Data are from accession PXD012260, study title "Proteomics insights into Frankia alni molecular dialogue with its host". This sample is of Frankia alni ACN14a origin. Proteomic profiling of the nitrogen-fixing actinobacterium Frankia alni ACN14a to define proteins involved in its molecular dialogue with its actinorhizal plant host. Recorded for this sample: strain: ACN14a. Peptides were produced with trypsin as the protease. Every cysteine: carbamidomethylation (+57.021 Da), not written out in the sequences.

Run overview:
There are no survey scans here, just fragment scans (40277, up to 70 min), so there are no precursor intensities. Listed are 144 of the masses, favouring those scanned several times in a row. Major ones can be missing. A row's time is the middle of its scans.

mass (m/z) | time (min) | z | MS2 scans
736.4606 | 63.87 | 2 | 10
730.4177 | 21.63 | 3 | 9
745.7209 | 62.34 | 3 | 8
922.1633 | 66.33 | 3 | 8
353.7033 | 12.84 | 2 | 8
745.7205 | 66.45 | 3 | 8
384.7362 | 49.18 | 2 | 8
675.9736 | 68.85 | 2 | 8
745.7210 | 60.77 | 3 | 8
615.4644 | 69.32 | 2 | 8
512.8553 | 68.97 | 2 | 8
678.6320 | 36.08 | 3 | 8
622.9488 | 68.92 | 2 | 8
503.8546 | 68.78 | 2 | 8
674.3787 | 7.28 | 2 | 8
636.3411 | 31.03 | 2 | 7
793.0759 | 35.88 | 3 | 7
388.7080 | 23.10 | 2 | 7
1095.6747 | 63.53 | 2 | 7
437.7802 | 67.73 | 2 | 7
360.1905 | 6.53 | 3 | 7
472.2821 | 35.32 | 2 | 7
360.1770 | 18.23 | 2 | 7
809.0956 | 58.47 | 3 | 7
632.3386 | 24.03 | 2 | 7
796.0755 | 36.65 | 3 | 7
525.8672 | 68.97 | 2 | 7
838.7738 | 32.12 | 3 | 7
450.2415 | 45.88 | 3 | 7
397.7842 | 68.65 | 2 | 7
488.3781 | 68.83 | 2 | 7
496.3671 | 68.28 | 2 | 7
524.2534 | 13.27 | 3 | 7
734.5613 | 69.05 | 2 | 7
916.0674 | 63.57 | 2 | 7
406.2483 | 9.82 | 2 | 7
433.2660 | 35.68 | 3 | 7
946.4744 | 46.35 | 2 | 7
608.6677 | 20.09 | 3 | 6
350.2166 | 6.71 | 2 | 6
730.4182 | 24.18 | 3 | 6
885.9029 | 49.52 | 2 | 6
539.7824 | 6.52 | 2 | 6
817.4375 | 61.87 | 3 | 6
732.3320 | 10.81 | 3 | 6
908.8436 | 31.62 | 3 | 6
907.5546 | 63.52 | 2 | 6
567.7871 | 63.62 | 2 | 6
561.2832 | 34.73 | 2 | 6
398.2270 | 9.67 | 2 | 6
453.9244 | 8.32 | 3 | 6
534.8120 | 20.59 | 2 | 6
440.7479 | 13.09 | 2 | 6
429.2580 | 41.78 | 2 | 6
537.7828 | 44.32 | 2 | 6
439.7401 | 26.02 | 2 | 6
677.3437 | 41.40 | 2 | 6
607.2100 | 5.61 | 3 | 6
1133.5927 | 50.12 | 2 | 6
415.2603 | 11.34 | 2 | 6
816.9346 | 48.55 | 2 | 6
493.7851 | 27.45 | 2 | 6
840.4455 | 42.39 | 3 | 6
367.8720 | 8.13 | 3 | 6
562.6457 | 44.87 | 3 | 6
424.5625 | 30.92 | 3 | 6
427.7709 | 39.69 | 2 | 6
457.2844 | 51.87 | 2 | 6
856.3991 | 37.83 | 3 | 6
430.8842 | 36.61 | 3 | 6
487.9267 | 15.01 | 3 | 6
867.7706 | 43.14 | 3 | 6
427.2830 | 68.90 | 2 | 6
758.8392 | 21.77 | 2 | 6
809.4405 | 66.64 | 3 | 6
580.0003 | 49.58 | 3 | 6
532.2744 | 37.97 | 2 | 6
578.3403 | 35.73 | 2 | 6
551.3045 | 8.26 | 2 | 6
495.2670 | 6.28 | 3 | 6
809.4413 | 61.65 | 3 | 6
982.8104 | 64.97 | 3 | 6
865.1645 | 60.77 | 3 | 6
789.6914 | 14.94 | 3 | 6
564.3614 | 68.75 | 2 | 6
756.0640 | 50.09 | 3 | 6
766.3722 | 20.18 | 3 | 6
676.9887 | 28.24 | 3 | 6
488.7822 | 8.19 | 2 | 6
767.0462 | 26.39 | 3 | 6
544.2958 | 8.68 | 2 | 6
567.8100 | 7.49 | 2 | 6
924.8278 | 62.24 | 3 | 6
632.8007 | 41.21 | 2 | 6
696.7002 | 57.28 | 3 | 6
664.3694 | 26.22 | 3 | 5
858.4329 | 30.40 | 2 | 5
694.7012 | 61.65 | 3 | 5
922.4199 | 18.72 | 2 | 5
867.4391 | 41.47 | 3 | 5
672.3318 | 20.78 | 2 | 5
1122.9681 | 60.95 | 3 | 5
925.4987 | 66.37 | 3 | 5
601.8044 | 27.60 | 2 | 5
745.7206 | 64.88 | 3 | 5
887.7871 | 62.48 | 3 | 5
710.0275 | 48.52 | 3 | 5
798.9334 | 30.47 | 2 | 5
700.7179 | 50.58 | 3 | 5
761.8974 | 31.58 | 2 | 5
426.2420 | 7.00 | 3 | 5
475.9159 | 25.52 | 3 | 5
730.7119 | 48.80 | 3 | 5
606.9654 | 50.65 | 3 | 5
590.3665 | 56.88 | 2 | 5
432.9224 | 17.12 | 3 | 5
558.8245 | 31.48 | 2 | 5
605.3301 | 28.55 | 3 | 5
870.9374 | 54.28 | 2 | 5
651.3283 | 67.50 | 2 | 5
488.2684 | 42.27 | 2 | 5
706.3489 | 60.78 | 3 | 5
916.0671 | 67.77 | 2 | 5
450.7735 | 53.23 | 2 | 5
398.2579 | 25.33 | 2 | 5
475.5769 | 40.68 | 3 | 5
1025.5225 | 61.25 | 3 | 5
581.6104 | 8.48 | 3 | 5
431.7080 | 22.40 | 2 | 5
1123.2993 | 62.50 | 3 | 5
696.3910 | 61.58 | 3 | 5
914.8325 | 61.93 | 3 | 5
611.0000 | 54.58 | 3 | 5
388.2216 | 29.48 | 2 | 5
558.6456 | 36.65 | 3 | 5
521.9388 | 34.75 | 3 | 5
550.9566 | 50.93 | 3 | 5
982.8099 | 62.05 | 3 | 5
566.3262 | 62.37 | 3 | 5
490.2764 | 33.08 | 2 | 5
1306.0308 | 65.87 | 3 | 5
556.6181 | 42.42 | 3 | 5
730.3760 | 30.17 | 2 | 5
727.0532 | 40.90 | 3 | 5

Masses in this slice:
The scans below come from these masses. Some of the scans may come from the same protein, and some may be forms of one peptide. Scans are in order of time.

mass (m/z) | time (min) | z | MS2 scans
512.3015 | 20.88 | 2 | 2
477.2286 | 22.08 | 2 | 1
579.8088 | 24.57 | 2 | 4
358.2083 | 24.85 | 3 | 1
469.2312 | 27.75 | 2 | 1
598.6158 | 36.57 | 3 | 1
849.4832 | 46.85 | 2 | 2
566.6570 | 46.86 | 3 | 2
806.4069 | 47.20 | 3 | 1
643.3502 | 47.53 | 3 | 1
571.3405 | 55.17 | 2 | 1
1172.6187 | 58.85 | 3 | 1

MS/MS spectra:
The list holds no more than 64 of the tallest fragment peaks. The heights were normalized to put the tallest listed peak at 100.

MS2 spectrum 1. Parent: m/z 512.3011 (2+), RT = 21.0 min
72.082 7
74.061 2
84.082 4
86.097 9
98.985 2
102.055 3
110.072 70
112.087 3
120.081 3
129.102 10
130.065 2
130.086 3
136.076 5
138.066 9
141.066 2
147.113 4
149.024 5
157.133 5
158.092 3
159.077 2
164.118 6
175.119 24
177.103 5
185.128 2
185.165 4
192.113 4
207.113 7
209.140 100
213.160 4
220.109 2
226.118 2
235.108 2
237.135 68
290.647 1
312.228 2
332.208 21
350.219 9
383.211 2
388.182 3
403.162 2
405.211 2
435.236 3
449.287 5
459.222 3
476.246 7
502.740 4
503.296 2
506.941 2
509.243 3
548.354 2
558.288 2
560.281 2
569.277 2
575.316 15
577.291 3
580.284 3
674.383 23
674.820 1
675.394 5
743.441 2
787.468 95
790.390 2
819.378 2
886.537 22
Peak identities:
ion	m/z
a2	209.140
y7	787.468
imm(H)	110.072
b2	237.135
y1	175.119
y6	674.383
y8	886.537
b3-H2O	332.208
y5	575.316
b3	350.219
imm(L/I)	86.097
imm(V)	72.082
y4	476.246
b4	449.287
int. VL	213.160
int. VL-CO	185.165
y1-NH3	158.092
imm(R-NH3)	112.087
imm(E)	102.055
y3-NH3	388.182
y4-NH3	459.222
int. VLV	312.228
prec-H2O 2+	503.296
y5-NH3	558.288
y3	405.211
imm(T)	74.061
b5	548.354
Top candidate: HVLVVATER, probability 99%
Protein: 3-oxoacyl-[acyl-carrier-protein] synthase III acetylCoA ACP transacylase (fabH, Q0RE13)

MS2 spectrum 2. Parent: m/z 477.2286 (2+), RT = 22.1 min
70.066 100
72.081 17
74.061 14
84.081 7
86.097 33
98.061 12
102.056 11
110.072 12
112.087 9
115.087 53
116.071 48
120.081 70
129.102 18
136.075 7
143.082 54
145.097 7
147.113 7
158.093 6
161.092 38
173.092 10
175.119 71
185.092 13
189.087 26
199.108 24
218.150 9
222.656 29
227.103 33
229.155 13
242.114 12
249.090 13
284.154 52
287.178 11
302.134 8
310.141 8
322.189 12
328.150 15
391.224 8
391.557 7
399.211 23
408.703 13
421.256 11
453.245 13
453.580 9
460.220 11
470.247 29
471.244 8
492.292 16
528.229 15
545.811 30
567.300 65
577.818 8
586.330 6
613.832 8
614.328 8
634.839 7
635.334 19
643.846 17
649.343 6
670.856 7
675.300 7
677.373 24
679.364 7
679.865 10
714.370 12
Peak identities:
ion	m/z
y1	175.119
imm(F)	120.081
y6	677.373
imm(V)	72.081
y4	492.292
a2	249.090
y2	322.189
y3	421.256
imm(E)	102.056
imm(R-NH3)	112.087
y1-NH3	158.093
Top candidate: M(ox)EGQAVFR, probability 99%
Protein: 3-oxoacyl-[acyl-carrier-protein] synthase III acetylCoA ACP transacylase (fabH, Q0RE13)

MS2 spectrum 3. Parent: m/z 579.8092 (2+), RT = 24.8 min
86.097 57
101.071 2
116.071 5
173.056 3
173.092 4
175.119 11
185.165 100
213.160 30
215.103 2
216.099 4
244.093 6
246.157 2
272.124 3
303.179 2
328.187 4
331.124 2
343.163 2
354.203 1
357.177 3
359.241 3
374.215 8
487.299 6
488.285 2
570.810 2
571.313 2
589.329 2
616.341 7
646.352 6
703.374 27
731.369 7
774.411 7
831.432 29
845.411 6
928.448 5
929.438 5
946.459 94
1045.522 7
Peak identities:
ion	m/z
a2	185.165
y8	946.459
imm(L/I)	86.097
b2	213.160
y1	175.119
y3	374.215
y9	1045.522
y6	731.369
y5	616.341
y7	845.411
y4	487.299
y8-NH3	929.438
y8-H2O	928.448
int. TN	216.099
prec-H2O 2+ isotope	571.313
prec-H2O 2+	570.810
y2	303.179
int. TND	331.124
imm(Q)	101.071
Top candidate: LVTNDEIAQR, probability 99%
Protein: 3-oxoacyl-[acyl-carrier-protein] synthase III acetylCoA ACP transacylase (fabH, Q0RE13)

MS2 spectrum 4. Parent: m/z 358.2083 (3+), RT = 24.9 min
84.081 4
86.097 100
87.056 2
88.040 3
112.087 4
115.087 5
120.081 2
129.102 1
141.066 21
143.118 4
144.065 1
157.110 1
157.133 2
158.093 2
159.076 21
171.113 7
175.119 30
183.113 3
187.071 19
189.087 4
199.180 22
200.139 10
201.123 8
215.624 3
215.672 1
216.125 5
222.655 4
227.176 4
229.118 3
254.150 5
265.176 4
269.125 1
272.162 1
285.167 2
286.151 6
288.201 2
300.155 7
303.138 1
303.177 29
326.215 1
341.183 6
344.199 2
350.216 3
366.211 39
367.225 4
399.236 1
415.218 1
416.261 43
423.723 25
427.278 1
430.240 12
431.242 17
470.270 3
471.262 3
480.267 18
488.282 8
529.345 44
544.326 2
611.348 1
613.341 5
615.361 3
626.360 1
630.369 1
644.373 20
Peak identities:
ion	m/z
imm(L/I)	86.097
y6 2+	366.211
y1	175.119
y7 2+	423.723
a2	199.180
int. TG-H2O	141.066
int. TG	159.076
int. GE	187.071
y8 2+	480.267
int. LD-CO	201.123
int. GEI	300.155
y5-NH3	613.341
y3 2+	222.655
imm(R-NH3)	112.087
b2	227.176
int. LD	229.118
imm(D)	88.040
y8-H2O 2+	471.262
y1-NH3	158.093
int. EIR	399.236
y3-NH3	427.278
y1-H2O	157.110
y5	630.369
Top candidate: LLDTGEIRR, probability 99%
Protein: 3-oxoacyl-[acyl-carrier-protein] synthase III acetylCoA ACP transacylase (fabH, Q0RE13)

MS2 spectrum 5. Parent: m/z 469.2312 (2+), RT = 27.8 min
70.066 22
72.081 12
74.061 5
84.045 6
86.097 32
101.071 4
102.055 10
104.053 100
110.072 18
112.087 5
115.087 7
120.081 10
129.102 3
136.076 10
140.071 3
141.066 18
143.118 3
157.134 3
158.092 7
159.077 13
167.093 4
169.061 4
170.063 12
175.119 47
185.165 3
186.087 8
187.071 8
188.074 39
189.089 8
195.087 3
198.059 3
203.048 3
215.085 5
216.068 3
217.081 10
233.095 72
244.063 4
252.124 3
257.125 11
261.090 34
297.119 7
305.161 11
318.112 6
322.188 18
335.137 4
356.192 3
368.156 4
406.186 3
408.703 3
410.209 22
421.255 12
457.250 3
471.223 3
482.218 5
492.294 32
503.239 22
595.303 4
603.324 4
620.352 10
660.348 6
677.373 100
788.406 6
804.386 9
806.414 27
Relative to scan 2, this peptide measures about 15.99 Da lighter. Recurring here: scan 2's y1, y2, y3, y4 and y6.
Peak identities:
ion	m/z
imm(M)	104.053
y6	677.373
a2	233.095
y1	175.119
b2	261.090
y4	492.294
y7	806.414
y2	322.188
int. EG-CO	159.077
imm(V)	72.081
y3	421.255
y2-NH3	305.161
int. GQA	257.125
imm(F)	120.081
imm(E)	102.055
y5	620.352
int. GQ	186.087
int. EG	187.071
y1-NH3	158.092
b3	318.112
y6-NH3	660.348
imm(E-H2O)	84.045
y7-H2O	788.406
imm(R-NH3)	112.087
y5-NH3	603.324
imm(Q)	101.071
int. EG-H2O	169.061
int. GQAV	356.192
Top candidate: MEGQAVFR, probability 99%
Protein: 3-oxoacyl-[acyl-carrier-protein] synthase III acetylCoA ACP transacylase (fabH, Q0RE13)

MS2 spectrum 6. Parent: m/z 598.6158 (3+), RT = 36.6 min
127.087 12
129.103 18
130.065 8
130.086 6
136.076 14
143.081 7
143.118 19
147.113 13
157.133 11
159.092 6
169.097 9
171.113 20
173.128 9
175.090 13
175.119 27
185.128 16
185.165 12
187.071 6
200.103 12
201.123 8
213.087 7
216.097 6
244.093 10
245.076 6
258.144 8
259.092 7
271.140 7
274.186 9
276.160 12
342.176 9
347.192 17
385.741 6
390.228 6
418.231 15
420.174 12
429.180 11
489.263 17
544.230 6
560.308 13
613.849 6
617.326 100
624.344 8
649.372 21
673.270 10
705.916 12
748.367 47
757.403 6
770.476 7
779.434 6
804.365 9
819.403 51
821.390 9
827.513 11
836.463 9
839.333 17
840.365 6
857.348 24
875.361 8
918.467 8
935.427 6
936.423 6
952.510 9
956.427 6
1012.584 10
Peak identities:
ion	m/z
y7	617.326
y9	819.403
y8	748.367
b8-H2O	857.348
b2	171.113
a2	143.118
y1-H2O	129.103
y3	347.192
y5	489.263
y4	418.231
y1	147.113
y6	560.308
int. GAA	200.103
y2	276.160
b6	673.270
int. TV-CO	173.128
y10	918.467
b8	875.361
a3	258.144
int. TV	201.123
int. AA	143.081
int. GAAA	271.140
int. EE	259.092
y1-NH3	130.086
b9-H2O	956.427
int. DE	245.076
b5	544.230
int. AD	187.071
Top candidate: VADEEETTVAMGAAAAEK selected as M+1, probability 99%
Protein: 3-oxoacyl-[acyl-carrier-protein] synthase III acetylCoA ACP transacylase (fabH, Q0RE13)

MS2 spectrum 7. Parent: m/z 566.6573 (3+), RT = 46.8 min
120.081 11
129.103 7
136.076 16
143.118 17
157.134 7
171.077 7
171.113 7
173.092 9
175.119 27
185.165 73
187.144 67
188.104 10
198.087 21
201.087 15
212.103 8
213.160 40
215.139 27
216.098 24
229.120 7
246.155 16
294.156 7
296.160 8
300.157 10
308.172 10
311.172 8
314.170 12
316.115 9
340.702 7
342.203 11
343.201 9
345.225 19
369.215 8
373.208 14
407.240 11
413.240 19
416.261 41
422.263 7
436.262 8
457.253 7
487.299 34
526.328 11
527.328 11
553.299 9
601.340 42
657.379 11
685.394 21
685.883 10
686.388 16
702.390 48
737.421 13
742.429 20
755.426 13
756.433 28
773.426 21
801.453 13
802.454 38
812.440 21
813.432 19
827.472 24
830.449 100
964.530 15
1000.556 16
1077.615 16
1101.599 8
Peak identities:
ion	m/z
y9	830.449
a2	185.165
y7	702.390
y6	601.340
y4	416.261
b2	213.160
y5	487.299
y1	175.119
int. TN	216.098
int. TN-H2O	198.087
y8	773.426
y9-H2O	812.440
b4	413.240
y3	345.225
int. GI-CO	143.118
y2	246.155
y11	1000.556
int. EA	201.087
b8	755.426
b8-H2O	737.421
int. EAL	314.170
b5	526.328
b3	342.203
int. TN-CO	188.104
int. VEA	300.157
int. AT	173.092
int. EAL-H2O	296.160
y12	1101.599
int. GI	171.113
int. VE	229.120
Top candidate: IVEALATGIGATNAAVAR, probability 99%
Protein: 3-oxoacyl-[acyl-carrier-protein] synthase III acetylCoA ACP transacylase (fabH, Q0RE13)
Another precursor seems to contribute: TLLGHVLHAAGTLAAPR (3+, m/z 566.66): b2 215.139, y5 527.328, y7 685.394, y8 756.433, y9 827.472, y10 964.530, y11 1077.615

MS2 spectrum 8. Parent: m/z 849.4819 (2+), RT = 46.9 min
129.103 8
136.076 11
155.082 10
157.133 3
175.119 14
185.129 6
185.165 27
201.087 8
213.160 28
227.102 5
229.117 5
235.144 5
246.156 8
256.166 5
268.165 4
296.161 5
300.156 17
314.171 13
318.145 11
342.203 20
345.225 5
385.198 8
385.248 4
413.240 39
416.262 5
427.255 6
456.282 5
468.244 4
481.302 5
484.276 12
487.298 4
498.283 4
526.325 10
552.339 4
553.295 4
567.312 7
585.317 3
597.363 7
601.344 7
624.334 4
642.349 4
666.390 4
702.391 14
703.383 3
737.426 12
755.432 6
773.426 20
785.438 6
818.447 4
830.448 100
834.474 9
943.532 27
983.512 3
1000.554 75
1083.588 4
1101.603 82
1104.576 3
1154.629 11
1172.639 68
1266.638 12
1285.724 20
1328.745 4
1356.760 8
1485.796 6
Same neutral mass as scan 7, in a different charge state and at about the same time. Shared peaks include that scan's y4, y5, y6, y7, y8, y9, y11 and y12.
Peak identities:
ion	m/z
y9	830.448
y12	1101.603
y11	1000.554
y13	1172.639
b4	413.240
b2	213.160
a2	185.165
y10	943.532
y14	1285.724
b3	342.203
y8	773.426
int. VEA	300.156
y7	702.391
y1	175.119
int. EAL	314.171
b8-H2O	737.426
y13-H2O	1154.629
b5	526.325
y2	246.156
int. EA	201.087
y15	1356.760
b6	597.363
y6	601.344
int. AL	185.129
y16	1485.796
b8	755.432
int. VE	229.117
y3	345.225
y4	416.262
int. EAL-H2O	296.161
int. ALA	256.166
y5	487.298
y12-H2O	1083.588
a4	385.248
int. AL-CO	157.133
Top candidate: IVEALATGIGATNAAVAR, probability 99%
Protein: 3-oxoacyl-[acyl-carrier-protein] synthase III acetylCoA ACP transacylase (fabH, Q0RE13)

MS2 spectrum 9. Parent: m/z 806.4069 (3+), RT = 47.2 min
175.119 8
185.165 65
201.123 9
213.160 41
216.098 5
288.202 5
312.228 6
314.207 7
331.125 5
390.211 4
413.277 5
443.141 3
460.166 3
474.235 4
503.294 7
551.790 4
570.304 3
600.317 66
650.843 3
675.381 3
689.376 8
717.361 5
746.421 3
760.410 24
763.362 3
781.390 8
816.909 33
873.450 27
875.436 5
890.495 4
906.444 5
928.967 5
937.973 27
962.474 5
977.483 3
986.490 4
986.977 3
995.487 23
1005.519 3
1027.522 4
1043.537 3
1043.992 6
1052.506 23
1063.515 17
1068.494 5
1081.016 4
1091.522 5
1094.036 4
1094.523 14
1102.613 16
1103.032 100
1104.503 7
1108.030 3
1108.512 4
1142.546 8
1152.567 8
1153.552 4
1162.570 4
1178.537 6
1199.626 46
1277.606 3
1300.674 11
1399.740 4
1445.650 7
Peak identities:
ion	m/z
y19 2+	1103.032
a2	185.165
b2	213.160
y14 2+	816.909
y15 2+	873.450
y16 2+	937.973
y6	760.410
y18 2+	1052.506
y17 2+	995.487
y9	1063.515
y19-NH3 2+	1094.523
int. VT	201.123
y13 2+	781.390
y20 2+	1152.567
y5	689.376
y1	175.119
y4	503.294
b3	314.207
y10	1178.537
y18-NH3 2+	1043.992
y7	875.436
y8	962.474
y12 2+	717.361
y16-H2O 2+	928.967
int. TND	331.125
int. TN	216.098
y19-H2O 2+	1094.036
y3	390.211
y17-H2O 2+	986.490
int. TNDE	460.166
y11	1277.606
y17-NH3 2+	986.977
Top candidate: LVTNDEIAQRVDTSDAWIQSR, probability 99%
Protein: 3-oxoacyl-[acyl-carrier-protein] synthase III acetylCoA ACP transacylase (fabH, Q0RE13)
Another precursor seems to contribute: QVGQTGIPVYNVANACATGATAVR (3+, m/z 806.74): y7 675.381, y8 746.421, y9 906.444, y10 977.483, y11 1091.522, y12 1162.570

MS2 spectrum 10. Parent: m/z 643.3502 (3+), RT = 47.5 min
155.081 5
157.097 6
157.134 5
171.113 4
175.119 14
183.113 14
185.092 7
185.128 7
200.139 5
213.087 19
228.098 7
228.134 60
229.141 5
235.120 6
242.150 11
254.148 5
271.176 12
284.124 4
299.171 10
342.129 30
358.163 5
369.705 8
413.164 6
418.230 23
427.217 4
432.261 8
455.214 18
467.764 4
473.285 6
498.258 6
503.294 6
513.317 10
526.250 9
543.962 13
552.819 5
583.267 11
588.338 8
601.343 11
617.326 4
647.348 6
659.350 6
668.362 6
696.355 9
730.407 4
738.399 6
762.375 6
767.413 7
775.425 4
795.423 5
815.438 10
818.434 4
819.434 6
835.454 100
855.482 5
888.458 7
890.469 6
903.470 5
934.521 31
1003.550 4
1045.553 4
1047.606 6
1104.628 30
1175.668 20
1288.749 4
Peak identities:
ion	m/z
y7	835.454
b3	228.134
y8	934.521
int. PDE	342.129
y10	1104.628
y7 2+	418.230
y11	1175.668
int. PD	213.087
int. PDEL	455.214
y1	175.119
y2-NH3	271.176
int. LAG	242.150
y5	601.343
b4	299.171
y15 2+	815.438
int. PDELA	526.250
y11 2+	588.338
y6 2+	369.705
int. LA	185.128
int. PD-CO	185.092
y4	473.285
y6	738.399
int. PH	235.120
int. GV	157.097
y9	1047.606
int. APDE	413.164
int. DEL	358.163
y10 2+	552.819
a3	200.139
int. LA-CO	157.134
y8 2+	467.764
y7-NH3	818.434
y12	1288.749
int. VA	171.113
int. APD	284.124
Top candidate: AGVAPDELAGIVPHQANLR, probability 99%
Protein: 3-oxoacyl-[acyl-carrier-protein] synthase III acetylCoA ACP transacylase (fabH, Q0RE13)

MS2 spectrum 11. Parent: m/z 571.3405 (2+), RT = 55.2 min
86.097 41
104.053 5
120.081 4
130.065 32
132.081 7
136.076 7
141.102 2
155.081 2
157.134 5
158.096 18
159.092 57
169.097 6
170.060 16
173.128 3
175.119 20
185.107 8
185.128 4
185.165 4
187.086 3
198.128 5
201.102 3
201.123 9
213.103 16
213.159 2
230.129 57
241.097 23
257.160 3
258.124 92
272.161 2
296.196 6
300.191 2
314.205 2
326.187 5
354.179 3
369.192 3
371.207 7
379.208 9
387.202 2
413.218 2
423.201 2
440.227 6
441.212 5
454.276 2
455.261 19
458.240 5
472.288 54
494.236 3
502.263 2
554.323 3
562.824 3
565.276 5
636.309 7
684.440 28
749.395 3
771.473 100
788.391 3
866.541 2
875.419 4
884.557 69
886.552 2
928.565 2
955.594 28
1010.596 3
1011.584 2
Peak identities:
ion	m/z
y7	771.473
b2	258.124
y8	884.557
imm(W)	159.092
a2	230.129
y4	472.288
imm(L/I)	86.097
y9	955.594
y6	684.440
y1	175.119
y4-NH3	455.261
int. IS	201.123
b3	371.207
b4-H2O	440.227
int. ISL-H2O	296.196
b4	458.240
int. AI-CO	157.134
int. AI	185.128
int. LV-CO	185.165
int. IS-CO	173.128
prec-NH3 2+	562.824
y2-NH3	257.160
int. ISL	314.205
int. AIS	272.161
y4-H2O	454.276
int. LV	213.159
int. SLV	300.191
y8-H2O	866.541
Top candidate: WAISLVPTVR, probability 99%
Protein: 3-oxoacyl-[acyl-carrier-protein] synthase III acetylCoA ACP transacylase (fabH, Q0RE13)

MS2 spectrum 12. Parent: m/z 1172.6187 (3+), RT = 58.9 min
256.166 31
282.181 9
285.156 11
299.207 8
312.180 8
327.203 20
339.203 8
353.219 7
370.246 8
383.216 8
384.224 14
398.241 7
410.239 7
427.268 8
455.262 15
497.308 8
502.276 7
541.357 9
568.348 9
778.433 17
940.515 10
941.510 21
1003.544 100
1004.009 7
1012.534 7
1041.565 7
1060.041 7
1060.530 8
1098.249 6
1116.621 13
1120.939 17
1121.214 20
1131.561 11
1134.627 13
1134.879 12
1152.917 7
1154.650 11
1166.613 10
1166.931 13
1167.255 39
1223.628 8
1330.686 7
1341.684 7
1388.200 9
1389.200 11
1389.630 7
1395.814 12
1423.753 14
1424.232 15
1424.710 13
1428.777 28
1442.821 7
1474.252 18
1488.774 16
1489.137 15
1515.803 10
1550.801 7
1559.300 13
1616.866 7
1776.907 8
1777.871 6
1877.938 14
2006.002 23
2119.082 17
Peak identities:
ion	m/z
y10	1003.544
b3	256.166
y14	1428.777
y20	2006.002
b4	327.203
y29 2+	1474.252
y21	2119.082
y7	778.433
b6	455.262
y28 2+	1423.753
y18	1877.938
y31 2+	1559.300
y11	1116.621
prec-NH3 3+	1166.613
y15	1515.803
b7	568.348
y27 2+	1388.200
a5	370.246
int. QIP	339.203
y3	383.216
y24 2+	1223.628
y17	1776.907
a6	427.268
a4	299.207
y2	312.180
y26 2+	1330.686
y21 2+	1060.041
y10 2+	502.276
b5	398.241
y31-NH3 2+	1550.801
y16	1616.866
int. PQIA	410.239
Top candidate: ALAAAGLTADTIDLVIGATCTSPSQIPGAGPQIAHR selected as M+1, probability 99%
Protein: 3-oxoacyl-[acyl-carrier-protein] synthase III acetylCoA ACP transacylase (fabH, Q0RE13)

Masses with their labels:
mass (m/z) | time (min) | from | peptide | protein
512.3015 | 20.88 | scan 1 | HVLVVATER | fabH
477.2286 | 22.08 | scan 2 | M(ox)EGQAVFR | fabH
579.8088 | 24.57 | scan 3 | LVTNDEIAQR | fabH
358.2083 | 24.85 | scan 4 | LLDTGEIRR | fabH
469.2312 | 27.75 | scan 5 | MEGQAVFR | fabH
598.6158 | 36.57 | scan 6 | VADEEETTVAMGAAAAEK selected as M+1 | fabH
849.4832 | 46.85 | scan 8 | IVEALATGIGATNAAVAR | fabH
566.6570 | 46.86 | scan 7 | IVEALATGIGATNAAVAR | fabH
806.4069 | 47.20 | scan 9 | LVTNDEIAQRVDTSDAWIQSR | fabH
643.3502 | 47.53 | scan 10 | AGVAPDELAGIVPHQANLR | fabH
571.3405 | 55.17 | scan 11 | WAISLVPTVR | fabH
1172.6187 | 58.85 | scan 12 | ALAAAGLTADTIDLVIGATCTSPSQIPGAGPQIAHR selected as M+1 | fabH

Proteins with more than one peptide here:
- Scans 1, 2, 3, 4, 5, 6, 7, 8, 9, 10, 11 and 12: 10 peptides of 3-oxoacyl-[acyl-carrier-protein] synthase III acetylCoA ACP transacylase (fabH, Q0RE13). These scans cover residues 12-32, 40-93, 129-137, 197-214, 220-256 and 276-284 of its 307 residues.